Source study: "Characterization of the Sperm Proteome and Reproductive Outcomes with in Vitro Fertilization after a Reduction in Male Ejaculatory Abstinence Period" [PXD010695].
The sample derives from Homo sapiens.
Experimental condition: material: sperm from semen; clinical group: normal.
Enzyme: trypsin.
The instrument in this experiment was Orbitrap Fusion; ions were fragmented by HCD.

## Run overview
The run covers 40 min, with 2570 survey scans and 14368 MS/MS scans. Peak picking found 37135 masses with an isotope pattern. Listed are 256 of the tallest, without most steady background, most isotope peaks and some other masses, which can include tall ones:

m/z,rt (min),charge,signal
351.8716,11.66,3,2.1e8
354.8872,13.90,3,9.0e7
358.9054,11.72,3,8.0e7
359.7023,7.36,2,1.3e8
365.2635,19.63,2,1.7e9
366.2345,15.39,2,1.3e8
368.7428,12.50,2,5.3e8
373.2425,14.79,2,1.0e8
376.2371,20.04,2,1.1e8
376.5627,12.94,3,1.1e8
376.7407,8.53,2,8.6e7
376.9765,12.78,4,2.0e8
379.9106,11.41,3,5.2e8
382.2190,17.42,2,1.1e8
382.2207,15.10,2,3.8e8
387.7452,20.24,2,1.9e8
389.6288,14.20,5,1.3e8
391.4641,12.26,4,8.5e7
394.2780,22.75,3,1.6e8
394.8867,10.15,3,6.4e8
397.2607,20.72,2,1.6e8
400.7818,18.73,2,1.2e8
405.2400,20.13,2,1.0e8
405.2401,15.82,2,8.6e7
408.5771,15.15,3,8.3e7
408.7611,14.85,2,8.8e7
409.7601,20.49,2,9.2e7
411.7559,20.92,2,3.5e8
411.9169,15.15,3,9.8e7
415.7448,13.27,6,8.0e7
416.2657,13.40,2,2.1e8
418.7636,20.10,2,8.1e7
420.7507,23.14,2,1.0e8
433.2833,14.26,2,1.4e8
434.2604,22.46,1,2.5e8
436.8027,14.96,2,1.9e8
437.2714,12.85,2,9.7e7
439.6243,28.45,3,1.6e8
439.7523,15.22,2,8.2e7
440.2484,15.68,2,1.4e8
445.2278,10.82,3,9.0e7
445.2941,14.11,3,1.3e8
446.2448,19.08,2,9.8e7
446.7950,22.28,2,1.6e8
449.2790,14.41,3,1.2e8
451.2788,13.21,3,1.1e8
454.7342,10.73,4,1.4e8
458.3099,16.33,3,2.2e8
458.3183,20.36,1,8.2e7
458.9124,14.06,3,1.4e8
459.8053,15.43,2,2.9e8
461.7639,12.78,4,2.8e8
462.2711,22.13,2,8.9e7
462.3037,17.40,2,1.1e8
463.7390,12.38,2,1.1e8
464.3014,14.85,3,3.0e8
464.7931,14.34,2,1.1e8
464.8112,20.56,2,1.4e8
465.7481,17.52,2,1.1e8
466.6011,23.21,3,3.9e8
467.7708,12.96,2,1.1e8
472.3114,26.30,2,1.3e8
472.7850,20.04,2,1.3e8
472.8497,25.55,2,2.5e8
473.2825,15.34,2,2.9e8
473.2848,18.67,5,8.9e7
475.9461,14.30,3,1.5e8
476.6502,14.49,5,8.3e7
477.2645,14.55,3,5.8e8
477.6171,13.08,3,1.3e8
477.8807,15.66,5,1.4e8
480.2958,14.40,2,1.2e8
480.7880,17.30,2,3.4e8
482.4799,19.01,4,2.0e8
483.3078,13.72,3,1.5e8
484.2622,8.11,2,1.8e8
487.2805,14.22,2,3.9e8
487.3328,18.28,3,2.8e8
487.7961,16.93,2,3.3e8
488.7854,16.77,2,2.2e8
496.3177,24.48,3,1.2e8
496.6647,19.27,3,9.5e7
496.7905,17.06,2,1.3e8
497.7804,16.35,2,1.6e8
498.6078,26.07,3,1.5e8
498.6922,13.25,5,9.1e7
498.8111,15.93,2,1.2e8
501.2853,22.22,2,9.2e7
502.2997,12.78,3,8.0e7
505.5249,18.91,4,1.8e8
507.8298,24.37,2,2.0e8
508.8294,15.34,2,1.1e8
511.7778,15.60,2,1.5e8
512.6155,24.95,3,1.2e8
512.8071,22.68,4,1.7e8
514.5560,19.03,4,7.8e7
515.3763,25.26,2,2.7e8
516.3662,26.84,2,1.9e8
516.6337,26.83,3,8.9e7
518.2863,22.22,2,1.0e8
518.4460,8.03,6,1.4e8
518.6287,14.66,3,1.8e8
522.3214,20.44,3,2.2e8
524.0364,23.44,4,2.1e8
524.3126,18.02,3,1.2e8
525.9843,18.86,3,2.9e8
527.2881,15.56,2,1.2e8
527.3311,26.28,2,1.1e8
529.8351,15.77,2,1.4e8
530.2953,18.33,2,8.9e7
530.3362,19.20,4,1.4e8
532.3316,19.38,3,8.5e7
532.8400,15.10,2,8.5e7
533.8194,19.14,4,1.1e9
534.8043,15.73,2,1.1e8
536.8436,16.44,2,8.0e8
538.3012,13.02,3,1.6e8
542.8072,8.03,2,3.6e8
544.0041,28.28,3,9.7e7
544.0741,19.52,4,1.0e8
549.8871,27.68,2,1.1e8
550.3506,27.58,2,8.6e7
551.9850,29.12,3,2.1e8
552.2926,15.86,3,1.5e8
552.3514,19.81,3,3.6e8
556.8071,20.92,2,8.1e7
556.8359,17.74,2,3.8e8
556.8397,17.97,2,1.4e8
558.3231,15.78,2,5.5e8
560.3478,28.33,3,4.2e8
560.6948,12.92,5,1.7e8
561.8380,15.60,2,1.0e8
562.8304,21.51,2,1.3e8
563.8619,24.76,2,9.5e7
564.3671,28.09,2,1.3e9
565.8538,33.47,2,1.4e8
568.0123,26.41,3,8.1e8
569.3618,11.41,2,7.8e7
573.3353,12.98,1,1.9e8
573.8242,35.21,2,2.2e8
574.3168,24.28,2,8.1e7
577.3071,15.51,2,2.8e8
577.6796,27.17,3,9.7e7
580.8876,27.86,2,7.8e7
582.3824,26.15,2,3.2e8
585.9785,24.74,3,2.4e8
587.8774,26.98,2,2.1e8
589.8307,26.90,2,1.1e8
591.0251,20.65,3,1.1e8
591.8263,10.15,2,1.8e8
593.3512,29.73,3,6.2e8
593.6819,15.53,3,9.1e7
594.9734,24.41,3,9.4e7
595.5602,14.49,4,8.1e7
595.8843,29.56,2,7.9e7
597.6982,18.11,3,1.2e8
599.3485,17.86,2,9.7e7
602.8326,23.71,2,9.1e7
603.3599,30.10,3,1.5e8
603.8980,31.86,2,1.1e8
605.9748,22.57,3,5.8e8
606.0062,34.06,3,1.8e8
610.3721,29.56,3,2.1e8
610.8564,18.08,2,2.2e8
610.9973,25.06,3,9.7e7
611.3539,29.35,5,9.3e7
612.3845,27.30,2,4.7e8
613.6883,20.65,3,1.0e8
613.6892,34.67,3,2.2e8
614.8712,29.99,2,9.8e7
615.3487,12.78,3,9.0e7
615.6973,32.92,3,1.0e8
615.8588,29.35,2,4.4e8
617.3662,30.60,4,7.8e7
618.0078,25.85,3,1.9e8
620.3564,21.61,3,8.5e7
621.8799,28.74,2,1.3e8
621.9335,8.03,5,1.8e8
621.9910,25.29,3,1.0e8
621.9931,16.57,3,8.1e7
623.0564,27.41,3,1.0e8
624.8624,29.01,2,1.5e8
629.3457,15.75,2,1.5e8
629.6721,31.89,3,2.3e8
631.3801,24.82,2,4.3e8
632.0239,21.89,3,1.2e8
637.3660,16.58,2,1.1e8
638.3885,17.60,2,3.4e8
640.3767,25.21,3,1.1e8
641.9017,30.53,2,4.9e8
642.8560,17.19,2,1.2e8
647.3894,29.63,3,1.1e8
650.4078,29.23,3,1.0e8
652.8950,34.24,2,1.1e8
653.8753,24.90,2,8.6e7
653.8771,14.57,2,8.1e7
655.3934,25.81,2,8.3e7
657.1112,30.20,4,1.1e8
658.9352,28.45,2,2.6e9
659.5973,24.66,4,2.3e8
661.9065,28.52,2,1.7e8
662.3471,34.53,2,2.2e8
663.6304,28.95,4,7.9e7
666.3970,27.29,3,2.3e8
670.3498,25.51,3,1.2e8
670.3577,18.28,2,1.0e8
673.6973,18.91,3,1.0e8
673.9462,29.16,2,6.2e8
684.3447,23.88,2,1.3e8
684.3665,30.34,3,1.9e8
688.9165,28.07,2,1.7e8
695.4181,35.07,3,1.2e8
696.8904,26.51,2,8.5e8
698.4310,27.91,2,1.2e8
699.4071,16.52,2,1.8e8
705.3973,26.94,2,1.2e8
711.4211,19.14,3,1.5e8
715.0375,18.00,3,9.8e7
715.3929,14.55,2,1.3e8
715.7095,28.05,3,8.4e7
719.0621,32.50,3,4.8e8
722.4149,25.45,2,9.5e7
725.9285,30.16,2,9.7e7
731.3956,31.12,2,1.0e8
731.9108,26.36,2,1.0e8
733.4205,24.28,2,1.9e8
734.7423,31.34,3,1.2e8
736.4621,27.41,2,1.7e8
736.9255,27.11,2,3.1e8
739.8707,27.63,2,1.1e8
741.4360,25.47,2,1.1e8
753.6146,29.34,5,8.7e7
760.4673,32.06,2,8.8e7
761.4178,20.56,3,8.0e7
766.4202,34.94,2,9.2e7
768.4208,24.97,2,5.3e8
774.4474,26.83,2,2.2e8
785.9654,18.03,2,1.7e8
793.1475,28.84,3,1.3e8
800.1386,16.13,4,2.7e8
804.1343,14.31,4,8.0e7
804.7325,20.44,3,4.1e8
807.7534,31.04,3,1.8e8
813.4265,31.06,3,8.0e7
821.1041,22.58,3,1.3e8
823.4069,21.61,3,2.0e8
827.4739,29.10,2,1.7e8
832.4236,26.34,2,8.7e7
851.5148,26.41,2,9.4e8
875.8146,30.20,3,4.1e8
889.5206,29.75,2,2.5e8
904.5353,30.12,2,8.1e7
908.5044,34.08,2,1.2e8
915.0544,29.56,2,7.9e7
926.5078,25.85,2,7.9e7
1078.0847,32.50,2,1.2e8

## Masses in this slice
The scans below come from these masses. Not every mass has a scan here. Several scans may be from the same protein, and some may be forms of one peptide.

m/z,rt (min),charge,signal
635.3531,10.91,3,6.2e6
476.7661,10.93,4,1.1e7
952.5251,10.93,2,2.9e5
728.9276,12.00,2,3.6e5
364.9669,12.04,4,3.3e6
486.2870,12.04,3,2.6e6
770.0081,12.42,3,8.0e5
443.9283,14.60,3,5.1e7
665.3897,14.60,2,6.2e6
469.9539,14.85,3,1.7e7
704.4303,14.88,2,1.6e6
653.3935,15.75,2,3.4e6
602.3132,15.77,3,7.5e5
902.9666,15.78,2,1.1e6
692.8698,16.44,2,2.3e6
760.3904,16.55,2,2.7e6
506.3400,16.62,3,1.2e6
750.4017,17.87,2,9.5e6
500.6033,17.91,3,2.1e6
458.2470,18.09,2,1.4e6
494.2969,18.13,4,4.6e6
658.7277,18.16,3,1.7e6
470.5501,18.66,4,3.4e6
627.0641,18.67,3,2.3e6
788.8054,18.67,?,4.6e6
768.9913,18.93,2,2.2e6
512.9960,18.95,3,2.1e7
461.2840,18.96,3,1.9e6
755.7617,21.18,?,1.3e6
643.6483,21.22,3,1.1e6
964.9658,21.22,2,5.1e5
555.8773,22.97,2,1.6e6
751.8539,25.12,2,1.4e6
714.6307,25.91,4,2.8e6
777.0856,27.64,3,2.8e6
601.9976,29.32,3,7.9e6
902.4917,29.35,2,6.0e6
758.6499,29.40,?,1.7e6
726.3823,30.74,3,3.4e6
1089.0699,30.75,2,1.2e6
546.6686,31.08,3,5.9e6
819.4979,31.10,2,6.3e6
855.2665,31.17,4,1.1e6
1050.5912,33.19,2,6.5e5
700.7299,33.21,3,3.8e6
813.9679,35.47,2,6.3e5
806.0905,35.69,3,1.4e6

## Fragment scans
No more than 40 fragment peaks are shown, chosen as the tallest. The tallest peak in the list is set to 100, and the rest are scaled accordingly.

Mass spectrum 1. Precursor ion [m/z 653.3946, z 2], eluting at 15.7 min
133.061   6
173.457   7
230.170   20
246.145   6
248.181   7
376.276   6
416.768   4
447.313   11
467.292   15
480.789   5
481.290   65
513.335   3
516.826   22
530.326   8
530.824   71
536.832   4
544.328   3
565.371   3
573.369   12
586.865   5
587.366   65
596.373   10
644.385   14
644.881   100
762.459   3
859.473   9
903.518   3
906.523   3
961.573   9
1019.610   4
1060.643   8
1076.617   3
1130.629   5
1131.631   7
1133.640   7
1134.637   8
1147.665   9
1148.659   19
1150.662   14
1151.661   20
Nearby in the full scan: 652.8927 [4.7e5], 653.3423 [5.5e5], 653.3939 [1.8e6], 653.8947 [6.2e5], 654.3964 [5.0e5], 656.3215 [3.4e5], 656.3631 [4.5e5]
Assignment: none found

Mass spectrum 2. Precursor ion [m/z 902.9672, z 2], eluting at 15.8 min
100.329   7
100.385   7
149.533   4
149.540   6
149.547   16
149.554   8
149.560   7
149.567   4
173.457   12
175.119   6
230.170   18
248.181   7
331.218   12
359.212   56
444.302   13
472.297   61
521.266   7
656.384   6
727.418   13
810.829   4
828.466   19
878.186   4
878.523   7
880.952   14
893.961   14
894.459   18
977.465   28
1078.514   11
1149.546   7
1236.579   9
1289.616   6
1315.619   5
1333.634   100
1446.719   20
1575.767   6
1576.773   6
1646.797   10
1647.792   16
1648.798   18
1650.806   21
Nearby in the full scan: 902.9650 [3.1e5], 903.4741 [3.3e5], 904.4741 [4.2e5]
Assignment: [TMT6plex]-ELPSATPNTAGSSSTR
Estimated probability: 90%
Protein: Protein MENT (MENT, Q9BUN1)
Peak assignments:
175.119 y1
230.170 cleaved tag
331.218 a1
359.212 b1
444.302 a2
472.297 b2
656.384 b4
727.418 b5
828.466 b6
893.961 parent-H2O 2+
894.459 parent-NH3 2+
977.465 y10
1078.514 y11
1149.546 y12
1236.579 y13
1315.619 y14-H2O
1333.634 y14
1446.719 y15

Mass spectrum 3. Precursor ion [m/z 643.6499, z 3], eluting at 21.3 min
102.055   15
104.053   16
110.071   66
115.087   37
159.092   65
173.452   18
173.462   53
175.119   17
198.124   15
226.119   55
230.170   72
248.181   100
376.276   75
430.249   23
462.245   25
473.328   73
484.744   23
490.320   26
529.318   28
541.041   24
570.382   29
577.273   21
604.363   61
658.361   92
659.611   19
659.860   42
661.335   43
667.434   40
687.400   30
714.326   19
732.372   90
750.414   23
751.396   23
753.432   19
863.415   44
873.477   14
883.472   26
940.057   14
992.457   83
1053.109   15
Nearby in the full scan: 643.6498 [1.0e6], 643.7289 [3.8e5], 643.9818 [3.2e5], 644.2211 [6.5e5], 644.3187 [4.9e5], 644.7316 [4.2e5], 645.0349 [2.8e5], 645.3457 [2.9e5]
Assignment: [TMT6plex]-STNEAMEWM[Oxidation]NNK[TMT6plex]
Estimated probability: 99%
Protein: Heat shock 70 kDa protein 4 (HSPA4, P34932)
Peak assignments:
102.055 E immonium
104.053 M immonium
159.092 W immonium
230.170 cleaved tag
376.276 y1
490.320 y2
604.363 y3
661.335 b4
687.400 y4-CH4SO
732.372 b5
751.396 y4
863.415 b6
873.477 y5-CH4SO
992.457 b7

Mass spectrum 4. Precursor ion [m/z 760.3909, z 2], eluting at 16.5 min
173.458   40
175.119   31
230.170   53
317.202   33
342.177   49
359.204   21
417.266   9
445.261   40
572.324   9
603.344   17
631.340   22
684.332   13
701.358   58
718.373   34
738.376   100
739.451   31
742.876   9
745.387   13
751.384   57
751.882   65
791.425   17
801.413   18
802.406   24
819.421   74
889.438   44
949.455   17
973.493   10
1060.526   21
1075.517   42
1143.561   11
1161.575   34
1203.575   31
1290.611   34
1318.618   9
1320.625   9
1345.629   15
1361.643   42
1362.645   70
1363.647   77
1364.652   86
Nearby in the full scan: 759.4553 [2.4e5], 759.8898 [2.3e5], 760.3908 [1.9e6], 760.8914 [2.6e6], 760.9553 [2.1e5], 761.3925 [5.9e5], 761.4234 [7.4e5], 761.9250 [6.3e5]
Assignment: [TMT6plex]-SQWSTPGSTPSR
Estimated probability: 99%
Protein: Protein MENT (MENT, Q9BUN1)
Peak assignments:
175.119 y1
230.170 cleaved tag
317.202 b1
342.177 y3-NH3
359.204 y3
417.266 a2
445.261 b2
603.344 a3
631.340 b3
684.332 y7-NH3
701.358 y7
718.373 b4
751.384 parent-H2O 2+
751.882 parent-NH3 2+
791.425 a5
801.413 b5-H2O
802.406 y8
819.421 b5
889.438 y9
973.493 b7
1060.526 b8
1075.517 y10
1143.561 b9-H2O
1161.575 b9
1203.575 y11

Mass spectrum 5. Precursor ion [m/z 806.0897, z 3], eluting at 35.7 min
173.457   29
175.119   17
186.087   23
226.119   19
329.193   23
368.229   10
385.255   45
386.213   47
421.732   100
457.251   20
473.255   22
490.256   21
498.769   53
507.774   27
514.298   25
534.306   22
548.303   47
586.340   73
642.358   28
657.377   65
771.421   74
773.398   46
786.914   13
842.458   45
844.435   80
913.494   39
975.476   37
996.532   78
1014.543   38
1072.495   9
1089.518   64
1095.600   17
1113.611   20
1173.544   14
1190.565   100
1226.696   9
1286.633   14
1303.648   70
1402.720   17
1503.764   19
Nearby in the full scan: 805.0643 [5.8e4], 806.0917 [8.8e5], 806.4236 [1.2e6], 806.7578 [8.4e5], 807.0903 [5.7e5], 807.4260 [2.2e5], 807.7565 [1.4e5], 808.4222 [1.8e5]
Assignment: [TMT6plex]-DGAIANAATVLTNMAMQEPLR
Estimated probability: 99%
Protein: Armadillo repeat-containing protein 3 (ARMC3, Q5W041)
Peak assignments:
175.119 y1
186.087 internal AN
368.229 y3-NH3
385.255 y3
473.255 b3
514.298 y4
586.340 b4
642.358 y5
657.377 b5
771.421 b6
773.398 y6
842.458 b7
844.435 y7
913.494 b8
975.476 y8
996.532 b9-H2O
1014.543 b9
1072.495 y9-NH3
1089.518 y9
1095.600 b10-H2O
1113.611 b10
1173.544 y10-NH3
1190.565 y10
1226.696 b11
1286.633 y11-NH3
1303.648 y11
1402.720 y12
1503.764 y13

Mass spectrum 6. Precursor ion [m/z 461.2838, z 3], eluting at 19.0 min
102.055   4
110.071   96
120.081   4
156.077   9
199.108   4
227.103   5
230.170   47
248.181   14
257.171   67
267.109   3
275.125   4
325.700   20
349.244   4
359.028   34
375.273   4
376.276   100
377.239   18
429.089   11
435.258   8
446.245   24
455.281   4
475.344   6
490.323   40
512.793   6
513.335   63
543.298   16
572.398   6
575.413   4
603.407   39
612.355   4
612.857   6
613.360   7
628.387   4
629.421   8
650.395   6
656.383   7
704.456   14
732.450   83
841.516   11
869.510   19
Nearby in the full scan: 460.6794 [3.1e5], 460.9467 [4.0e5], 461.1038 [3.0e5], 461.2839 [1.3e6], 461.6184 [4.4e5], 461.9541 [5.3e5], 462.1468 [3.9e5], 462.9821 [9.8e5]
Assignment: [TMT6plex]-FLLEHHK[TMT6plex]
Estimated probability: 99%
Protein: DCN1-like protein 1 (DCUN1D1, Q96GG9)
Peak assignments:
102.055 E immonium
110.071 H immonium
120.081 F immonium
230.170 cleaved tag
257.171 y2 2+
267.109 internal EH
275.125 internal HH
325.700 y3 2+
349.244 a1
376.276 y1
377.239 b1
435.258 b5 2+
455.281 parent-H2O 3+
490.323 b2
513.335 y2
575.413 a3
603.407 b3
650.395 y3
704.456 a4
732.450 b4
841.516 a5
869.510 b5

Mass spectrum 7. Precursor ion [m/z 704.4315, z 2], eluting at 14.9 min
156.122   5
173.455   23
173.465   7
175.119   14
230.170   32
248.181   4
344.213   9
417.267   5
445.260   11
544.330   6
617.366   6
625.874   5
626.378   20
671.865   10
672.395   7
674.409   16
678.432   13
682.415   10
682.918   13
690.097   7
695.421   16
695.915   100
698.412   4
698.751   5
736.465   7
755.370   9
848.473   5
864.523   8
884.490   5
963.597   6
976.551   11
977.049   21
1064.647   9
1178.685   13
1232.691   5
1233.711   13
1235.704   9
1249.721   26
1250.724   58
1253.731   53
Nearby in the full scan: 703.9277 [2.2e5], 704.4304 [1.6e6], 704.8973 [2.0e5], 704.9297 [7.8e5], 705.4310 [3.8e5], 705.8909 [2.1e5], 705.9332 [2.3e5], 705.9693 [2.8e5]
Assignment: [TMT6plex]-NTVQGFK[TMT6plex]R
Estimated probability: 99%
Protein: Heat shock 70 kDa protein 4 (HSPA4, P34932)
Peak assignments:
175.119 y1
230.170 cleaved tag
344.213 b1
417.267 a2
445.260 b2
544.330 b3
617.366 b7 2+
672.395 b4
695.421 parent-H2O 2+
695.915 parent-NH3 2+
736.465 y4
864.523 y5
963.597 y6
1064.647 y7

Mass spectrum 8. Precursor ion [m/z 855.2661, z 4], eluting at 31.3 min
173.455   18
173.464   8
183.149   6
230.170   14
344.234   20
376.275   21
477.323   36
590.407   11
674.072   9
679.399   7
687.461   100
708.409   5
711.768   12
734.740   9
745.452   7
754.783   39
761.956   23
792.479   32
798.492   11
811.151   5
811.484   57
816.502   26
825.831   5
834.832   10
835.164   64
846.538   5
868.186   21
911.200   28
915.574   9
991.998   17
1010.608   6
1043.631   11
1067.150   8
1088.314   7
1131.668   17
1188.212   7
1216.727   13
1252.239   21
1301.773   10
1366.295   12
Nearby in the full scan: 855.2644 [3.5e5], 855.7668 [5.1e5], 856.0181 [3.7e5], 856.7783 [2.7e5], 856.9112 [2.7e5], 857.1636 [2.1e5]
Assignment: [TMT6plex]-FALK[TMT6plex]GEENK[TMT6plex]TTLLELGAVEPLTK[TMT6plex]
Estimated probability: 99%
Protein: Armadillo repeat-containing protein 3 (ARMC3, Q5W041)
Peak assignments:
230.170 cleaved tag
344.234 y4 2+
376.275 y1
477.323 y2
590.407 y3
674.072 b12 3+
687.461 y4
711.768 b13 3+
754.783 b14 3+
792.479 b15 3+
798.492 y5-H2O
811.484 b16 3+
816.502 y5
835.164 b17 3+
868.186 b18 3+
911.200 b19 3+
915.574 y6
1010.608 b12 2+
1043.631 y8
1067.150 b13 2+
1131.668 b14 2+
1188.212 b15 2+
1216.727 b16 2+
1252.239 b17 2+
1301.773 b18 2+
1366.295 b19 2+

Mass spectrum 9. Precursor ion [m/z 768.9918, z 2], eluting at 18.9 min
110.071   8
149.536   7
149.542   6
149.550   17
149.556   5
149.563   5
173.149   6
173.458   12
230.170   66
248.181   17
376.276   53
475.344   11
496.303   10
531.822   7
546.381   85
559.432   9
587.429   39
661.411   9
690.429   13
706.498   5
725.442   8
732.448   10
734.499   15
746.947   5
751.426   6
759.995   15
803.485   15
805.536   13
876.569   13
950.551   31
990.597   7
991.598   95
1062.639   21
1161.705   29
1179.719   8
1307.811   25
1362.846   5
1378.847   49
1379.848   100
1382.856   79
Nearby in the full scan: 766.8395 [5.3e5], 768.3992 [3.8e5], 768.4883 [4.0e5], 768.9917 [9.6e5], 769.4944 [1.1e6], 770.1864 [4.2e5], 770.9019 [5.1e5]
Assignment: [TMT6plex]-K[TMT6plex]FAADAVK[TMT6plex]
Estimated probability: 99%
Protein: Transaldolase (TALDO1, P37837)
Peak assignments:
230.170 cleaved tag
376.276 y1
475.344 y2
496.303 b5 2+
531.822 b6 2+
546.381 y3
559.432 a1
587.429 b1
661.411 y4
706.498 a2
732.448 y5
734.499 b2
803.485 y6
805.536 b3
876.569 b4
950.551 y7
991.598 b5
1062.639 b6
1161.705 b7

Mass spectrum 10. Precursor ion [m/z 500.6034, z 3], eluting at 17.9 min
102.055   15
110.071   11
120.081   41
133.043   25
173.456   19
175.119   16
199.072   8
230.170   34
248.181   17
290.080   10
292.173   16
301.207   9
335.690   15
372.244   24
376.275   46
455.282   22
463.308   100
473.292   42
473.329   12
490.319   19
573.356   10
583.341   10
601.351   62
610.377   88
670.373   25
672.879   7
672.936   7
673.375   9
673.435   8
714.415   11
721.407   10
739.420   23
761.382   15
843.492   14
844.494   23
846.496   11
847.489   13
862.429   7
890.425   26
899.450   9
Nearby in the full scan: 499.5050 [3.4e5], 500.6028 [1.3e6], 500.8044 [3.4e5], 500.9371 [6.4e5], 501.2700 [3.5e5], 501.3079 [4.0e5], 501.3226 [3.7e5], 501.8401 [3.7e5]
Assignment: [TMT6plex]-AATQC[Carbamidomethyl]EFSK[TMT6plex]
Estimated probability: 99%
Protein: DCN1-like protein 1 (DCUN1D1, Q96GG9)
Peak assignments:
102.055 E immonium
120.081 F immonium
133.043 C(cam) immonium
230.170 cleaved tag
290.080 internal C[Carbamidomethyl]E
301.207 b1
372.244 b2
376.275 y1
455.282 b3-H2O
463.308 y2
473.292 b3
573.356 a4
583.341 b4-H2O
601.351 b4
610.377 y3
721.407 y4-H2O
739.420 y4
761.382 b5
862.429 a6
890.425 b6
899.450 y5

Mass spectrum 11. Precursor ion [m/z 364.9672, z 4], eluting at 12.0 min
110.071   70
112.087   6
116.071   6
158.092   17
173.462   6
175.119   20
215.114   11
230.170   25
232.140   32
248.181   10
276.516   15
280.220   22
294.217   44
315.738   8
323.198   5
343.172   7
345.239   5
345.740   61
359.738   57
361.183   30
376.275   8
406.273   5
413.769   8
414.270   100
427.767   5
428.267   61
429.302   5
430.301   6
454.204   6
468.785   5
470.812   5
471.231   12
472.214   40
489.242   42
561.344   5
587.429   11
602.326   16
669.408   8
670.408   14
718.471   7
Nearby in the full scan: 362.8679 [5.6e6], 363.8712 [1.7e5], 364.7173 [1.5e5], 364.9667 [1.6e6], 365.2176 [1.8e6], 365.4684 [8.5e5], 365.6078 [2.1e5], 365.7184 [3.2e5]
Assignment: [TMT6plex]-K[TMT6plex]MHLQEGR
Estimated probability: 99%
Protein: Formin-binding protein 1-like (FNBP1L, Q5T0N5)
Peak assignments:
110.071 H immonium
112.087 R-NH3 immonium
158.092 y1-NH3
175.119 y1
215.114 y2-NH3
230.170 cleaved tag
232.140 y2
294.217 b1 2+
343.172 y3-H2O
359.738 b2 2+
361.183 y3
428.267 b3 2+
471.231 y4-H2O
472.214 y4-NH3
489.242 y4
587.429 b1
602.326 y5
718.471 b2

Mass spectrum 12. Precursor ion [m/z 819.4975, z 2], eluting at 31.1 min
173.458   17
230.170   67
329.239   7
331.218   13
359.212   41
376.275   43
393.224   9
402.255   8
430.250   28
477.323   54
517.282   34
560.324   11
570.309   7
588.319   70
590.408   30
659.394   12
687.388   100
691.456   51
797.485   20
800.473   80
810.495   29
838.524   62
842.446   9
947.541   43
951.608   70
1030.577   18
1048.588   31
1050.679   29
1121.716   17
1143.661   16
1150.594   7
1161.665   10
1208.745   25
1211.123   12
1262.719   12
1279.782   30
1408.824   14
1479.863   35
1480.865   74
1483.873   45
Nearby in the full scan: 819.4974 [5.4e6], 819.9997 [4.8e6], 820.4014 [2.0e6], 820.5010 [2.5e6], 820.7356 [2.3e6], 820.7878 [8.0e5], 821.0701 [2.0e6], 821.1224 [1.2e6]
Assignment: [TMT6plex]-EASAVLFTITK[TMT6plex]
Estimated probability: 99%
Protein: Ribosomal protein S6 kinase alpha-3 (RPS6KA3, P51812)
Peak assignments:
230.170 cleaved tag
331.218 a1
359.212 b1
376.275 y1
402.255 a2
430.250 b2
477.323 y2
517.282 b3
560.324 a4
570.309 b4-H2O
588.319 b4
590.408 y3
659.394 a5
687.388 b5
691.456 y4
800.473 b6
810.495 parent-H2O 2+
838.524 y5
947.541 b7
951.608 y6
1030.577 b8-H2O
1048.588 b8
1050.679 y7
1121.716 y8
1143.661 b9-H2O
1161.665 b9
1208.745 y9
1262.719 b10
1279.782 y10

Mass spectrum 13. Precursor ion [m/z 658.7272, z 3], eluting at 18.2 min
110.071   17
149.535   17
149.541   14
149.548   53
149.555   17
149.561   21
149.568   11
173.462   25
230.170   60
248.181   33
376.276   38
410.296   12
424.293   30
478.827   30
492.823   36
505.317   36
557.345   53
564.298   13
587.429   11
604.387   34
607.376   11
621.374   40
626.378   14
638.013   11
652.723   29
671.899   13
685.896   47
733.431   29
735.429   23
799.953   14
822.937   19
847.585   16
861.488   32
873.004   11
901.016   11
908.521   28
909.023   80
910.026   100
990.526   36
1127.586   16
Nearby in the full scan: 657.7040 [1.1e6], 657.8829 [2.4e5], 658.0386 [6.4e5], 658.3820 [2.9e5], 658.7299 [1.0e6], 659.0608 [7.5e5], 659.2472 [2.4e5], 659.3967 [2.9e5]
Assignment: [TMT6plex]-K[TMT6plex]LFHEQEVEK[TMT6plex]
Estimated probability: 99%
Protein: Armadillo repeat-containing protein 3 (ARMC3, Q5W041)
Peak assignments:
110.071 H immonium
230.170 cleaved tag
376.276 y1
424.293 b3 2+
492.823 b4 2+
505.317 y2
557.345 b5 2+
564.298 y7 2+
587.429 b1
604.387 y3
621.374 b6 2+
652.723 parent-H2O 3+
685.896 b7 2+
733.431 y4
735.429 b8 2+
799.953 b9 2+
847.585 b3
861.488 y5
990.526 y6
1127.586 y7

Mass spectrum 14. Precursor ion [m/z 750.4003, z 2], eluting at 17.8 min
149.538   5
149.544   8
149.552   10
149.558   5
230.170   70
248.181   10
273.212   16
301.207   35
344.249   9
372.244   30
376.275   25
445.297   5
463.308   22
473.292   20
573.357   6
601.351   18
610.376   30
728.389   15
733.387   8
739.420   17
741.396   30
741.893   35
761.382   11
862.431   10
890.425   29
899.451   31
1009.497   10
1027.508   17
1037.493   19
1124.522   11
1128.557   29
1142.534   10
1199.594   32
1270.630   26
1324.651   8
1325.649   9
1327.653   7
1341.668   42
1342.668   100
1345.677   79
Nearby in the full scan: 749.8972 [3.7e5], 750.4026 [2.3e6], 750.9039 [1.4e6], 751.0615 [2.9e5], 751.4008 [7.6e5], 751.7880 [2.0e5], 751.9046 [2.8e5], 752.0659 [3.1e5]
The same neutral mass as scan 10, at another charge and at about the same time. Recurring here: scan 10's b4, b5, b6, y1, y2, y3, y4 and y5.
Assignment: [TMT6plex]-AATQC[Carbamidomethyl]EFSK[TMT6plex]
Estimated probability: 99%
Protein: DCN1-like protein 1 (DCUN1D1, Q96GG9)
Peak assignments:
230.170 cleaved tag
273.212 a1
301.207 b1
344.249 a2
372.244 b2
376.275 y1
445.297 a3
463.308 y2
473.292 b3
573.357 a4
601.351 b4
610.376 y3
733.387 a5
739.420 y4
741.396 parent-H2O 2+
741.893 parent-NH3 2+
761.382 b5
862.431 a6
890.425 b6
899.451 y5
1009.497 y6-H2O
1027.508 y6
1037.493 b7
1124.522 b8
1128.557 y7
1199.594 y8

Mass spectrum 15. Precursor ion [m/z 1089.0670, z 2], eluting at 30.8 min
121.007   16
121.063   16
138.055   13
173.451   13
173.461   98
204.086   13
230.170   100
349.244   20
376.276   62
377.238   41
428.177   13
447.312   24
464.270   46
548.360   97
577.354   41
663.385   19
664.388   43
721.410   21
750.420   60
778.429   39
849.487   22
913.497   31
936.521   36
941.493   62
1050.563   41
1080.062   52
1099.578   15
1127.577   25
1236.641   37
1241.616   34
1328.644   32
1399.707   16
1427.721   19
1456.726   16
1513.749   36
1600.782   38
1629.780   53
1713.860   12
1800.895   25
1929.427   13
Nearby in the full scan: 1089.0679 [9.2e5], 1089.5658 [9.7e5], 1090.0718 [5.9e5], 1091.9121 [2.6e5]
Assignment: [TMT6plex]-FSLSGGYWNSVSDTAK[TMT6plex]
Estimated probability: 99%
Protein: Ribosomal protein S6 kinase alpha-3 (RPS6KA3, P51812)
Peak assignments:
230.170 cleaved tag
349.244 a1
376.276 y1
377.238 b1
447.312 y2
464.270 b2
548.360 y3
577.354 b3
663.385 y4
664.388 b4
721.410 b5
750.420 y5
778.429 b6
849.487 y6
913.497 a7
936.521 y7
941.493 b7
1050.563 y8
1080.062 parent-H2O 2+
1099.578 a8
1127.577 b8
1236.641 y9
1241.616 b9
1328.644 b10
1399.707 y10
1427.721 b11
1456.726 y11
1513.749 y12
1600.782 y13
1629.780 b13
1713.860 y14
1800.895 y15

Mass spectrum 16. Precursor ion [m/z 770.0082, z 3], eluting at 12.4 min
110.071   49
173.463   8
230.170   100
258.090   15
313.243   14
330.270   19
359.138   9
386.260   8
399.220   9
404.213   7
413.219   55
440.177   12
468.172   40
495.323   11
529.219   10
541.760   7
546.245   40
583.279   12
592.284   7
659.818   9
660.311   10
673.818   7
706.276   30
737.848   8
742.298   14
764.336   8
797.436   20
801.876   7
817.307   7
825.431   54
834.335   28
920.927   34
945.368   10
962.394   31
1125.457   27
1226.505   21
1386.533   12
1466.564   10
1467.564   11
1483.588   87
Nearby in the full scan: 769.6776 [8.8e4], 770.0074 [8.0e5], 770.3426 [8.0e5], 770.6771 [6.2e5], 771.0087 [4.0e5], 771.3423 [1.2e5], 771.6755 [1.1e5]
Assignment: [TMT6plex]-TEHK[Succinyl]PC[Carbamidomethyl]TYQQC[Carbamidomethyl]PC[Carbamidomethyl]NR
Estimated probability: 85%
Protein: Protein MENT (MENT, Q9BUN1)
Peak assignments:
110.071 H immonium
230.170 cleaved tag
258.090 internal PC[Carbamidomethyl]
359.138 internal PC[Carbamidomethyl]T
404.213 b4-H2O 2+
413.219 b4 2+
529.219 y4-NH3
541.760 b6 2+
546.245 y4
583.279 b7-H2O 2+
592.284 b7 2+
673.818 b8 2+
706.276 y5
737.848 b9 2+
742.298 y11 2+
764.336 parent-NH3 3+
797.436 a4
801.876 b10 2+
817.307 y6-NH3
825.431 b4
834.335 y6
945.368 y7-NH3
962.394 y7
1125.457 y8
1226.505 y9
1386.533 y10
1466.564 y11-NH3
1467.564 y11-NH3 isotope
1483.588 y11

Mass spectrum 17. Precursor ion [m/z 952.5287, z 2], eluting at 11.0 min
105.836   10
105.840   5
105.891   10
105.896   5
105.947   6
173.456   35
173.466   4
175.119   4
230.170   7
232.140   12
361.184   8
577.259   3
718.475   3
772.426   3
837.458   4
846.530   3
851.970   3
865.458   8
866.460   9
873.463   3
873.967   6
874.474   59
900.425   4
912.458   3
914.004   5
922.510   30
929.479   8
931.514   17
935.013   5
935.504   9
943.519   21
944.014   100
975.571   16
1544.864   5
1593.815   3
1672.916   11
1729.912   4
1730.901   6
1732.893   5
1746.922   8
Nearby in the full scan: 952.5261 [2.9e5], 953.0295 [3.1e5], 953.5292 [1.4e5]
Assignment: [TMT6plex]-MK[TMT6plex]QEPVRSEEGR
Estimated probability: 99%
Protein: Rho-related GTP-binding protein RhoC (RHOC, P08134)
Peak assignments:
175.119 y1
230.170 cleaved tag
232.140 y2
361.184 y3
577.259 y5
718.475 b2
772.426 b9 2+
846.530 b3
865.458 b11 2+
912.458 y8-NH3
929.479 y8
943.519 parent-H2O 2+
944.014 parent-NH3 2+
975.571 b4
1672.916 b10
1729.912 b11
1730.901 b11 isotope

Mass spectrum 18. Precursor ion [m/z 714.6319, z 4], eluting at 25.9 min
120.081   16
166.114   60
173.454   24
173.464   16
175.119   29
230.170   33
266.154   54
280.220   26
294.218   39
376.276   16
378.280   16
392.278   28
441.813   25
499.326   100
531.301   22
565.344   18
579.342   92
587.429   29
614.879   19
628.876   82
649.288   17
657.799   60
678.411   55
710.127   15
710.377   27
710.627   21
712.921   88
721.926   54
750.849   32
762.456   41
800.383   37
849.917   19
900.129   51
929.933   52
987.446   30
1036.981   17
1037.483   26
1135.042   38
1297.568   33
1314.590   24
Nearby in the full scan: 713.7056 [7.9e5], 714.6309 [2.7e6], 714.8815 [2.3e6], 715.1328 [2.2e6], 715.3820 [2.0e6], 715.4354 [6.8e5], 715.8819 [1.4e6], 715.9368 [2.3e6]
Assignment: [TMT6plex]-K[TMT6plex]PVVDC[Carbamidomethyl]VVSVPC[Carbamidomethyl]FYTDAERR
Estimated probability: 99%
Protein: Heat shock 70 kDa protein 4 (HSPA4, P34932)
Peak assignments:
120.081 F immonium
166.114 y2 2+
175.119 y1
230.170 cleaved tag
266.154 y4 2+
294.218 b1 2+
392.278 b3 2+
441.813 b4 2+
499.326 b5 2+
531.301 y4
579.342 b6 2+
587.429 b1
628.876 b7 2+
649.288 y10-NH3 2+
657.799 y10 2+
678.411 b8 2+
710.127 parent-H2O 4+
710.377 parent-NH3 4+
710.627 parent-NH3 4+ isotope
712.921 b9-H2O 2+
721.926 b9 2+
750.849 y12 2+
762.456 b10-H2O 2+
800.383 y13 2+
849.917 y14 2+
929.933 y15 2+
987.446 y16 2+
1036.981 y17 2+
1037.483 y17 2+ isotope
1135.042 y19 2+
1297.568 y10-NH3
1314.590 y10

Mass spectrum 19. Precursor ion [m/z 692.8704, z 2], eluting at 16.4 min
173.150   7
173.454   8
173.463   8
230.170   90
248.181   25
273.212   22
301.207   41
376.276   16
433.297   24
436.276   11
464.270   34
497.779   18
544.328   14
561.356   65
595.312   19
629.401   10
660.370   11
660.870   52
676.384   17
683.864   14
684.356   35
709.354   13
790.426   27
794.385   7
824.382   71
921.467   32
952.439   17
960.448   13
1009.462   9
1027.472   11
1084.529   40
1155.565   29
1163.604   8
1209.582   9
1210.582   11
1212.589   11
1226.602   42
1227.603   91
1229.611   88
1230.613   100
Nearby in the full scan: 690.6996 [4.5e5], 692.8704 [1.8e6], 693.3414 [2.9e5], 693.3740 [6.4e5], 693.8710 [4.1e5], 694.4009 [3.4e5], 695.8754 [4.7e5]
Assignment: [TMT6plex]-M[Oxidation]FNAENGK[TMT6plex]
Estimated probability: 65%
Alternative assignments: [TMT6plex]-M[Oxidation]FANENGK[TMT6plex], probability 25%
Protein: Transaldolase (TALDO1, P37837), if the peptide is right
Peak assignments for the leading candidate:
230.170 cleaved tag
376.276 y1
433.297 y2
660.870 parent-CH4SO 2+
676.384 y4
683.864 parent-H2O 2+
684.356 parent-NH3 2+
709.354 b4
952.439 b6
1009.462 b7

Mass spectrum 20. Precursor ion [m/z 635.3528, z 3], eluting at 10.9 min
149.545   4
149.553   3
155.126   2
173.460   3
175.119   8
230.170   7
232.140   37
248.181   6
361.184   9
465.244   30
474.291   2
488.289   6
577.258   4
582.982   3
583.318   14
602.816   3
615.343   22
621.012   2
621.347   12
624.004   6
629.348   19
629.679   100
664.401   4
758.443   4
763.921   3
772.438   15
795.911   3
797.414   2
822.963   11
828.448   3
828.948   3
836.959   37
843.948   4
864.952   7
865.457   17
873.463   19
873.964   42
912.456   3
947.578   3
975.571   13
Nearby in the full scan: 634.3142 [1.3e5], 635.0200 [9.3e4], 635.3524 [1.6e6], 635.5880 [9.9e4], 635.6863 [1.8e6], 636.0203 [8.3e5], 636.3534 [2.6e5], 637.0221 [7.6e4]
The same neutral mass as scan 17, in a different charge state and at about the same time. Recurring here: scan 17's b4, b9 2+, y1, y2, y3 and y5.
Assignment: [TMT6plex]-MK[TMT6plex]QEPVRSEEGR
Estimated probability: 90%
Protein: Rho-related GTP-binding protein RhoC (RHOC, P08134)
Peak assignments:
175.119 y1
230.170 cleaved tag
232.140 y2
361.184 y3
465.244 y8 2+
488.289 b4 2+
577.258 y5
629.348 parent-H2O 3+
629.679 parent-NH3 3+
664.401 b7 2+
763.921 b9-NH3 2+
772.438 b9 2+
828.448 b10-NH3 2+
828.948 b10-NH3 2+ isotope
836.959 b10 2+
912.456 y8-NH3
947.578 a4
975.571 b4

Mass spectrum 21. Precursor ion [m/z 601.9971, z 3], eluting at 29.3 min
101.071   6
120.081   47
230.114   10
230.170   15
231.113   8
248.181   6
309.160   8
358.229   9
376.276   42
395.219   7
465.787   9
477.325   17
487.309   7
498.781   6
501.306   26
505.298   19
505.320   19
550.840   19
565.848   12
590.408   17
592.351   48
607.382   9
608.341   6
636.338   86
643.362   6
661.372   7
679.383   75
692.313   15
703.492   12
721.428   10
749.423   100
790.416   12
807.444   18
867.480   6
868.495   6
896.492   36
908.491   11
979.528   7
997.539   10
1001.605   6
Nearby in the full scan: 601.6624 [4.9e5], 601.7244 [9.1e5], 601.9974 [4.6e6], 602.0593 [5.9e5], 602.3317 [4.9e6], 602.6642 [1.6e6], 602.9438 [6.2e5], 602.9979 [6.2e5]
Assignment: [TMT6plex]-QFMIFTQSSEK[TMT6plex]
Estimated probability: 99%
Protein: DCN1-like protein 1 (DCUN1D1, Q96GG9)
Peak assignments:
101.071 Q immonium
120.081 F immonium
230.114 internal TQ
230.170 cleaved tag
358.229 b1
376.276 y1
395.219 y5-H2O 2+
487.309 y2-H2O
505.298 b2
505.320 y2
592.351 y3
608.341 a3
636.338 b3
661.372 y4-H2O
679.383 y4
721.428 a4
749.423 b4
790.416 y5-NH3
807.444 y5
868.495 a5
896.492 b5
908.491 y6
979.528 b6-H2O
997.539 b6

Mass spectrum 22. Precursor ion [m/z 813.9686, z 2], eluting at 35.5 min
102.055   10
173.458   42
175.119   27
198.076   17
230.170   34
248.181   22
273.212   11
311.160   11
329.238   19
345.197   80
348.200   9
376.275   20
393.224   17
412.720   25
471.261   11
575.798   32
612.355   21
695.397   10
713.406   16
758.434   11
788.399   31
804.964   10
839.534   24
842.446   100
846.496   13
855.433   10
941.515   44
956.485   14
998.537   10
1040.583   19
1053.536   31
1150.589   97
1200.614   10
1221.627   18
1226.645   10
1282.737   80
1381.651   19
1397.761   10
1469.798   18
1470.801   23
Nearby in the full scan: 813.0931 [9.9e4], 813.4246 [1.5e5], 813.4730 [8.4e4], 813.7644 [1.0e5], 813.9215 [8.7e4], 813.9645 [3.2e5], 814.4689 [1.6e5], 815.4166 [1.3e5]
Assignment: [TMT6plex]-N[Deamidated]SGGLEPLVELLR
Estimated probability: 70%
Protein: Armadillo repeat-containing protein 3 (ARMC3, Q5W041), if the peptide is right
Peak assignments:
102.055 E immonium
175.119 y1
230.170 cleaved tag
345.197 b1
788.399 b6
804.964 parent-H2O 2+
839.534 y7
998.537 b8
1226.645 b10
1282.737 y12

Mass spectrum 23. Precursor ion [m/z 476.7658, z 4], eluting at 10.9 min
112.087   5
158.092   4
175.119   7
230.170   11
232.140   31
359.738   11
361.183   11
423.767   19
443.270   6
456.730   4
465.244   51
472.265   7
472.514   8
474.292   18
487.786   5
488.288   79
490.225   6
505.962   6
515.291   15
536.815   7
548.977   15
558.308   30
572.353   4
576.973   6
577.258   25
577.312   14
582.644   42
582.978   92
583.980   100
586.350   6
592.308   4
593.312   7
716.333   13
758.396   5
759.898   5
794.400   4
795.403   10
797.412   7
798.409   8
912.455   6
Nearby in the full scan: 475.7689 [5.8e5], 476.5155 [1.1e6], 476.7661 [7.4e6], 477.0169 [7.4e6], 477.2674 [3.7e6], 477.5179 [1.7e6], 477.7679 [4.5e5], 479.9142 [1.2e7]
Same neutral mass as scan 20, in a different charge state and at about the same time. The peaks in common include scan 20's b4 2+, y1, y2, y3, y5 and y8 2+.
Assignment: [TMT6plex]-MK[TMT6plex]QEPVRSEEGR
Estimated probability: 99%
Protein: Rho-related GTP-binding protein RhoC (RHOC, P08134)
Peak assignments:
112.087 R-NH3 immonium
158.092 y1-NH3
175.119 y1
230.170 cleaved tag
232.140 y2
359.738 b2 2+
361.183 y3
423.767 b3 2+
443.270 b7 3+
456.730 y8-NH3 2+
465.244 y8 2+
472.265 parent-H2O 4+
472.514 parent-NH3 4+
488.288 b4 2+
490.225 y4
515.291 b9 3+
536.815 b5 2+
558.308 b10 3+
577.258 y5
577.312 b11 3+
586.350 b6 2+
716.333 y6-NH3
912.455 y8-NH3

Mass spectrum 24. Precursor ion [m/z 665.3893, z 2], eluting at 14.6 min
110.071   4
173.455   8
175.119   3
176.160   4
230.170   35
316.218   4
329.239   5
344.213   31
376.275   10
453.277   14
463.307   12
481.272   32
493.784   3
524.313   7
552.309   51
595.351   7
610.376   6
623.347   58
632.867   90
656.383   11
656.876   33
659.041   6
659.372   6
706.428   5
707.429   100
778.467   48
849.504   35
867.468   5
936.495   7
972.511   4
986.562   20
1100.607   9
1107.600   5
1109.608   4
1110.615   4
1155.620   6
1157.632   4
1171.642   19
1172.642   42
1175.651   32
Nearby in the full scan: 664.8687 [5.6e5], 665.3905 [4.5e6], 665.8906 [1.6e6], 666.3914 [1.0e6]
Assignment: [TMT6plex]-NHAAPFSK[TMT6plex]
Estimated probability: 99%
Protein: Heat shock 70 kDa protein 4 (HSPA4, P34932) (or a close relative)
Peak assignments:
110.071 H immonium
230.170 cleaved tag
316.218 a1
344.213 b1
376.275 y1
453.277 a2
463.307 y2
481.272 b2
493.784 y7 2+
524.313 a3
552.309 b3
595.351 a4
610.376 y3
623.347 b4
656.383 parent-H2O 2+
656.876 parent-NH3 2+
707.429 y4
778.467 y5
849.504 y6
867.468 b6
936.495 b7-H2O
986.562 y7

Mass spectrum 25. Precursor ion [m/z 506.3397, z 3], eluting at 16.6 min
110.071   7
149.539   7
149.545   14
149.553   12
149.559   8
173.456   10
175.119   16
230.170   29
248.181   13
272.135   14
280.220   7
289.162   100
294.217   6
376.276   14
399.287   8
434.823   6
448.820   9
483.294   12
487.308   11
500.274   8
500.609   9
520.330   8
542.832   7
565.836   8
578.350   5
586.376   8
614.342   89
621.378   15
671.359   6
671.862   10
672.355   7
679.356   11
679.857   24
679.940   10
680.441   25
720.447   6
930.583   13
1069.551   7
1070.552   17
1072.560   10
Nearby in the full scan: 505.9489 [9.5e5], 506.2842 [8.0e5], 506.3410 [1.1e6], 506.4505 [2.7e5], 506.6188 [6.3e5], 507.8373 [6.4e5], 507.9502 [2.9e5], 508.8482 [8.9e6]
Assignment: [TMT6plex]-K[TMT6plex]PLVTGSK[TMT6plex]
Estimated probability: 90%
Protein: Conserved oligomeric Golgi complex subunit 2 (COG2, Q14746)
Peak assignments:
230.170 cleaved tag
294.217 b1 2+
376.276 y1
399.287 b3 2+
448.820 b4 2+
520.330 y3
621.378 y4
720.447 y5
930.583 y7

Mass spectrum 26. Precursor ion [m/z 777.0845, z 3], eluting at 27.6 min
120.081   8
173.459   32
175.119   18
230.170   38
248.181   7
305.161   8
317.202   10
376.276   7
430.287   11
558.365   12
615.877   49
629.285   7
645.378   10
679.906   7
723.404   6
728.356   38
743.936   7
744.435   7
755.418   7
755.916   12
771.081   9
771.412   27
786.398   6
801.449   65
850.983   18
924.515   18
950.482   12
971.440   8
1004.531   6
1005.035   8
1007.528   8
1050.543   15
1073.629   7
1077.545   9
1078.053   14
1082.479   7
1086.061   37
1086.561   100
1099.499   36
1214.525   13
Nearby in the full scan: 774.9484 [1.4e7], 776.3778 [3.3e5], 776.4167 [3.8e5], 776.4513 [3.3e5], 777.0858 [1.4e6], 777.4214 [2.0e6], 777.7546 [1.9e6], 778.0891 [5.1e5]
Assignment: [TMT6plex]-SISQLK[TMT6plex]DQQDVFC[Carbamidomethyl]FR
Estimated probability: 99%
Protein: Signal transducer and activator of transcription 2 (STAT2, P52630)
Peak assignments:
120.081 F immonium
175.119 y1
230.170 cleaved tag
305.161 y2-NH3
317.202 b1
430.287 b2
558.365 b6 2+
615.877 b7 2+
629.285 y4
645.378 b4
679.906 b8 2+
728.356 y5
743.936 b9 2+
744.435 b9 2+ isotope
771.081 parent-H2O 3+
771.412 parent-NH3 3+
786.398 y10 2+
801.449 b10 2+
850.983 b11 2+
924.515 b12 2+
950.482 y13 2+
971.440 y7
1004.531 b13 2+
1005.035 b13 2+ isotope
1082.479 y8-NH3
1099.499 y8
1214.525 y9

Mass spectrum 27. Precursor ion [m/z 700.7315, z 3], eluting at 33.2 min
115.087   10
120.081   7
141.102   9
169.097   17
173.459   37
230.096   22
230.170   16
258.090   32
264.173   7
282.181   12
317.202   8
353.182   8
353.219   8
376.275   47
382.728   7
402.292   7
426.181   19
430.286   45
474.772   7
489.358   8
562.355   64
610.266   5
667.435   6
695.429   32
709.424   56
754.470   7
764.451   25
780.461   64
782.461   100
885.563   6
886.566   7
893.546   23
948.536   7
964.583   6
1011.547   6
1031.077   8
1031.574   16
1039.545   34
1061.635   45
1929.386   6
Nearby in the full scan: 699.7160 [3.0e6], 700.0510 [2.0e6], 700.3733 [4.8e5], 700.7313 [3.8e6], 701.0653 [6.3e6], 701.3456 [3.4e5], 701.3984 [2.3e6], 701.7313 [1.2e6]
Assignment: [TMT6plex]-SLPPASPC[Carbamidomethyl]PALAFWK[TMT6plex]
Estimated probability: 99%
Protein: Protein MENT (MENT, Q9BUN1)
Peak assignments:
120.081 F immonium
141.102 internal PA-CO
169.097 internal PA
230.096 internal PC[Carbamidomethyl]-CO
230.170 cleaved tag
258.090 internal PC[Carbamidomethyl]
282.181 internal PAL
317.202 b1
353.182 internal PPAS
353.219 internal PALA
376.275 y1
402.292 a2
426.181 internal PC[Carbamidomethyl]PA
430.286 b2
562.355 y2
610.266 internal PPASPC[Carbamidomethyl]
667.435 a5
695.429 b5
709.424 y3
754.470 a6
764.451 b6-H2O
780.461 y4
782.461 b6
893.546 y5
964.583 y6
1011.547 a8
1039.545 b8
1061.635 y7

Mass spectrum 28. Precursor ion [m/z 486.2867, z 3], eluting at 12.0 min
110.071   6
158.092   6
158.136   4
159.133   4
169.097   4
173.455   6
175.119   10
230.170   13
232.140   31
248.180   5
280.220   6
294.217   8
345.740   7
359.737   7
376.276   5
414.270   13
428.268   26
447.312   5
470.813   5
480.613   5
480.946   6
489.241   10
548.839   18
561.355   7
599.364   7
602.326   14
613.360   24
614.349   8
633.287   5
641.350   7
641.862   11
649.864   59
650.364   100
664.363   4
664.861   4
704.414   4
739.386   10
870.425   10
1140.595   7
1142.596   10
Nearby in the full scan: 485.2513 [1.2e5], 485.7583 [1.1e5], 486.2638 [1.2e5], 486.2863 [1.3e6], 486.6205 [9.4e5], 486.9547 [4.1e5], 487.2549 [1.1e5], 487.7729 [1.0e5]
The same neutral mass as scan 11, at another charge and at about the same time. Shared peaks include scan 11's b1 2+, b2 2+, b3 2+, y1, y2, y4 and y5.
Assignment: [TMT6plex]-K[TMT6plex]MHLQEGR
Estimated probability: 99%
Protein: Formin-binding protein 1-like (FNBP1L, Q5T0N5)
Peak assignments:
110.071 H immonium
158.092 y1-NH3
175.119 y1
230.170 cleaved tag
232.140 y2
294.217 b1 2+
359.737 b2 2+
428.268 b3 2+
480.613 parent-NH3 3+
480.946 parent-NH3 3+ isotope
489.241 y4
548.839 b5 2+
602.326 y5
613.360 b6 2+
739.386 y6
870.425 y7

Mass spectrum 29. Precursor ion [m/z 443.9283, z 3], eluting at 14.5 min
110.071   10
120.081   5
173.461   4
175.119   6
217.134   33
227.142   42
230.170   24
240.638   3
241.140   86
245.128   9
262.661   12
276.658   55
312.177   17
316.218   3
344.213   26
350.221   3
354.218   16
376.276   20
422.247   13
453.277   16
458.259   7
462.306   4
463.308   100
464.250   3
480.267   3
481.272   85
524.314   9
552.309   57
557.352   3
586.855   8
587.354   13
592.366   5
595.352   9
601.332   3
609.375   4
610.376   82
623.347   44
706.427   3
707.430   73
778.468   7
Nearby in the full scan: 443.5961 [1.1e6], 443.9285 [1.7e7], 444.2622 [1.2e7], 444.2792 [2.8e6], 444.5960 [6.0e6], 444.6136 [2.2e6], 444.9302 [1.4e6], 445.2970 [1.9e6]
Same neutral mass as scan 24, at another charge and at about the same time. Shared peaks include that scan's b2, b3, b4, y1, y2, y3, y4 and y5.
Assignment: [TMT6plex]-NHAAPFSK[TMT6plex]
Estimated probability: 99%
Protein: Heat shock 70 kDa protein 4 (HSPA4, P34932) (or a close relative)
Peak assignments:
110.071 H immonium
120.081 F immonium
217.134 internal PF-CO
230.170 cleaved tag
241.140 b2 2+
245.128 internal PF
276.658 b3 2+
312.177 b4 2+
316.218 a1
344.213 b1
354.218 y4 2+
376.276 y1
453.277 a2
463.308 y2
464.250 b2-NH3
481.272 b2
524.314 a3
552.309 b3
592.366 y3-H2O
595.352 a4
610.376 y3
623.347 b4
707.430 y4
778.468 y5

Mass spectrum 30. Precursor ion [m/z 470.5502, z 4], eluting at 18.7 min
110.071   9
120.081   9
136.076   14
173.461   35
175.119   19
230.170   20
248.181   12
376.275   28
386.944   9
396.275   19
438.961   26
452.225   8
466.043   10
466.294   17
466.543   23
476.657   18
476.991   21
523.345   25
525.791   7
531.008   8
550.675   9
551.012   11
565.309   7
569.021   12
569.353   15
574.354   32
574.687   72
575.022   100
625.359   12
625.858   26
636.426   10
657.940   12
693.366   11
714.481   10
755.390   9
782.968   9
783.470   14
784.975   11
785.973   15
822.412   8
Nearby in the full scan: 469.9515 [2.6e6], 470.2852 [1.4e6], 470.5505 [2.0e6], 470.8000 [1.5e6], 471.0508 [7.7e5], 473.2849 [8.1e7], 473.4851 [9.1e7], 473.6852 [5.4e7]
Assignment: [TMT6plex]-K[TMT6plex]K[TMT6plex]LEQLYNR
Estimated probability: 99%
Protein: DCN1-like protein 1 (DCUN1D1, Q96GG9)
Peak assignments:
136.076 Y immonium
175.119 y1
230.170 cleaved tag
396.275 b4 3+
438.961 b5 3+
452.225 y3
466.043 parent-H2O 4+
466.294 parent-NH3 4+
466.543 parent-NH3 4+ isotope
476.657 b6 3+
476.991 b6 3+ isotope
531.008 b7 3+
565.309 y4
569.021 b8 3+
569.353 b8 3+ isotope
657.940 b5 2+
693.366 y5
714.481 b6 2+
822.412 y6

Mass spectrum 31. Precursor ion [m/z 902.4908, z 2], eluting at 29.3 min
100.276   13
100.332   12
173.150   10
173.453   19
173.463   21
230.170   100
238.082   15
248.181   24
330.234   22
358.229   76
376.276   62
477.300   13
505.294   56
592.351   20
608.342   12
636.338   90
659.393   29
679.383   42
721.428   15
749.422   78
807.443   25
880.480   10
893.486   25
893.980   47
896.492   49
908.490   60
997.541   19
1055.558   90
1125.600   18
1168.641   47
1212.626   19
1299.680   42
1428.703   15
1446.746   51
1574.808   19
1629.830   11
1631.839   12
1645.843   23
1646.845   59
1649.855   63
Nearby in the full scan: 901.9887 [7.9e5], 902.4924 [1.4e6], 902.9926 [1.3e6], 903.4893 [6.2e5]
The same neutral mass as scan 21, at another charge and at about the same time. Shared peaks include scan 21's b4, b5, b6, y1, y3, y4, y5 and y6.
Assignment: [TMT6plex]-QFMIFTQSSEK[TMT6plex]
Estimated probability: 99%
Protein: DCN1-like protein 1 (DCUN1D1, Q96GG9)
Peak assignments:
230.170 cleaved tag
330.234 a1
358.229 b1
376.276 y1
477.300 a2
505.294 b2
592.351 y3
608.342 a3
636.338 b3
679.383 y4
721.428 a4
749.422 b4
807.443 y5
893.486 parent-H2O 2+
893.980 parent-NH3 2+
896.492 b5
908.490 y6
997.541 b6
1055.558 y7
1125.600 b7
1168.641 y8
1212.626 b8
1428.703 b10
1446.746 y10

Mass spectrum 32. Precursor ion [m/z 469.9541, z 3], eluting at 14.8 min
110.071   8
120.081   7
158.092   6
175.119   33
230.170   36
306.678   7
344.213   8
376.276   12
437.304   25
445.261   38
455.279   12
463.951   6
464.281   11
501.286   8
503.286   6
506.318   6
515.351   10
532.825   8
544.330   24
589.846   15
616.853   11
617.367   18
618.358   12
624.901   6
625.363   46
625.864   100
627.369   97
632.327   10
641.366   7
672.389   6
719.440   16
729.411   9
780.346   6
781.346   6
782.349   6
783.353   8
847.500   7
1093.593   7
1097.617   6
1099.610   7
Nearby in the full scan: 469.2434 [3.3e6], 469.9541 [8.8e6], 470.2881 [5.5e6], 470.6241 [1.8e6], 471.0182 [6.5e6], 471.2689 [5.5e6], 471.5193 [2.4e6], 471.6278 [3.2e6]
The same neutral mass as scan 7, in a different charge state and at about the same time. Recurring here: that scan's b1, b2, b3, b4, b7 2+ and y1.
Assignment: [TMT6plex]-NTVQGFK[TMT6plex]R
Estimated probability: 99%
Protein: Heat shock 70 kDa protein 4 (HSPA4, P34932)
Peak assignments:
120.081 F immonium
158.092 y1-NH3
175.119 y1
230.170 cleaved tag
344.213 b1
445.261 b2
463.951 parent-H2O 3+
464.281 parent-NH3 3+
515.351 y2-NH3
532.825 y7 2+
544.330 b3
617.367 b7 2+
672.389 b4
719.440 y4-NH3
729.411 b5
847.500 y5-NH3

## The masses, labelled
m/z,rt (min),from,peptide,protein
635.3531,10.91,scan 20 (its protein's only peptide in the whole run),[TMT6plex]-MK[TMT6plex]QEPVRSEEGR,RHOC (rests on one peptide)
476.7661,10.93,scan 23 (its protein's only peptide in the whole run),[TMT6plex]-MK[TMT6plex]QEPVRSEEGR,RHOC (rests on one peptide)
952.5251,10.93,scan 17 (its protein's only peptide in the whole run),[TMT6plex]-MK[TMT6plex]QEPVRSEEGR,RHOC (rests on one peptide)
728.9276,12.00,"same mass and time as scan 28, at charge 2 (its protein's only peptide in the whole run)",[TMT6plex]-K[TMT6plex]MHLQEGR,FNBP1L (rests on one peptide)
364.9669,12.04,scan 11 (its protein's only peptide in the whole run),[TMT6plex]-K[TMT6plex]MHLQEGR,FNBP1L (rests on one peptide)
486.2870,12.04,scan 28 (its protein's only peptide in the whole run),[TMT6plex]-K[TMT6plex]MHLQEGR,FNBP1L (rests on one peptide)
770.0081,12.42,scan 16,[TMT6plex]-TEHK[Succinyl]PC[Carbamidomethyl]TYQQC[Carbamidomethyl]PC[Carbamidomethyl]NR,MENT
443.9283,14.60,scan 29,[TMT6plex]-NHAAPFSK[TMT6plex],HSPA4 (or a close relative)
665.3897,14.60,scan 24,[TMT6plex]-NHAAPFSK[TMT6plex],HSPA4 (or a close relative)
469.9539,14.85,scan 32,[TMT6plex]-NTVQGFK[TMT6plex]R,HSPA4
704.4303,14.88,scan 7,[TMT6plex]-NTVQGFK[TMT6plex]R,HSPA4
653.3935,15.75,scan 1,unassigned,-
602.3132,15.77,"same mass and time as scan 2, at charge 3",[TMT6plex]-ELPSATPNTAGSSSTR,MENT
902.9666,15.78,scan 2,[TMT6plex]-ELPSATPNTAGSSSTR,MENT
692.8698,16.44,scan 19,[TMT6plex]-M[Oxidation]FNAENGK[TMT6plex] (uncertain),"TALDO1, if the peptide is right"
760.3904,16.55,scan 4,[TMT6plex]-SQWSTPGSTPSR,MENT
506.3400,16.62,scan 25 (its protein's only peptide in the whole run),[TMT6plex]-K[TMT6plex]PLVTGSK[TMT6plex],COG2 (rests on one peptide)
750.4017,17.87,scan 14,[TMT6plex]-AATQC[Carbamidomethyl]EFSK[TMT6plex],DCUN1D1
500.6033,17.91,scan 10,[TMT6plex]-AATQC[Carbamidomethyl]EFSK[TMT6plex],DCUN1D1
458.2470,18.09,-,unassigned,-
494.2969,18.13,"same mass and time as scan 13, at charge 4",[TMT6plex]-K[TMT6plex]LFHEQEVEK[TMT6plex],ARMC3
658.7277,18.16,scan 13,[TMT6plex]-K[TMT6plex]LFHEQEVEK[TMT6plex],ARMC3
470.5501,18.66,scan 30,[TMT6plex]-K[TMT6plex]K[TMT6plex]LEQLYNR,DCUN1D1
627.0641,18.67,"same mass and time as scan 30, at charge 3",[TMT6plex]-K[TMT6plex]K[TMT6plex]LEQLYNR,DCUN1D1
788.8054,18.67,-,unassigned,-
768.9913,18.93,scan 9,[TMT6plex]-K[TMT6plex]FAADAVK[TMT6plex],TALDO1
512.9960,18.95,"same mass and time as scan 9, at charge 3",[TMT6plex]-K[TMT6plex]FAADAVK[TMT6plex],TALDO1
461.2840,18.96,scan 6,[TMT6plex]-FLLEHHK[TMT6plex],DCUN1D1
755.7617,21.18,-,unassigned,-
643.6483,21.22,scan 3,[TMT6plex]-STNEAMEWM[Oxidation]NNK[TMT6plex],HSPA4
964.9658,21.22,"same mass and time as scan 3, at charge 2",[TMT6plex]-STNEAMEWM[Oxidation]NNK[TMT6plex],HSPA4
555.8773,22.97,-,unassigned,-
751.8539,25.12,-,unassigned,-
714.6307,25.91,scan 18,[TMT6plex]-K[TMT6plex]PVVDC[Carbamidomethyl]VVSVPC[Carbamidomethyl]FYTDAERR,HSPA4
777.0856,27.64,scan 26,[TMT6plex]-SISQLK[TMT6plex]DQQDVFC[Carbamidomethyl]FR,STAT2
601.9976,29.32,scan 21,[TMT6plex]-QFMIFTQSSEK[TMT6plex],DCUN1D1
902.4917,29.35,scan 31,[TMT6plex]-QFMIFTQSSEK[TMT6plex],DCUN1D1
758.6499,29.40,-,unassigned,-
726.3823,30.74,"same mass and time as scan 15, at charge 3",[TMT6plex]-FSLSGGYWNSVSDTAK[TMT6plex],RPS6KA3
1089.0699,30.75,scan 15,[TMT6plex]-FSLSGGYWNSVSDTAK[TMT6plex],RPS6KA3
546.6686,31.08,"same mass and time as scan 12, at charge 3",[TMT6plex]-EASAVLFTITK[TMT6plex],RPS6KA3
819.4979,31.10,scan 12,[TMT6plex]-EASAVLFTITK[TMT6plex],RPS6KA3
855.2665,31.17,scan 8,[TMT6plex]-FALK[TMT6plex]GEENK[TMT6plex]TTLLELGAVEPLTK[TMT6plex],ARMC3
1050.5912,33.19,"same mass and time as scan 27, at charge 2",[TMT6plex]-SLPPASPC[Carbamidomethyl]PALAFWK[TMT6plex],MENT
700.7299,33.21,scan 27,[TMT6plex]-SLPPASPC[Carbamidomethyl]PALAFWK[TMT6plex],MENT
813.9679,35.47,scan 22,[TMT6plex]-N[Deamidated]SGGLEPLVELLR (uncertain),"ARMC3, if the peptide is right"
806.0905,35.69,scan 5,[TMT6plex]-DGAIANAATVLTNMAMQEPLR,ARMC3

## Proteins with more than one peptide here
- Scans 2, 4, 16 and 27: 4 peptides of Protein MENT (MENT, Q9BUN1). These scans cover residues 123-138, 173-184, 243-257 and 299-313 of its 341 residues.
- Scans 3, 7, 18, 24, 29 and 32: 4 peptides of Heat shock 70 kDa protein 4 (HSPA4, P34932). These scans cover residues 62-69, 135-154, 423-430 and 737-748 of its 840 residues. 1 of the peptides could also come from a close relative.
- Scans 5, 8 and 13: 3 peptides of Armadillo repeat-containing protein 3 (ARMC3, Q5W041). These scans cover residues 52-74, 310-319 and 412-432 of its 872 residues. Scan 22 may belong here too.
- Scans 6, 10, 14, 21, 30 and 31: 4 peptides of DCN1-like protein 1 (DCUN1D1, Q96GG9). These scans cover residues 14-24, 63-71, 111-119 and 199-205 of its 259 residues.
- Scans 12 and 15: 2 peptides of Ribosomal protein S6 kinase alpha-3 (RPS6KA3, P51812). These scans cover residues 515-525 and 638-653 of its 740 residues.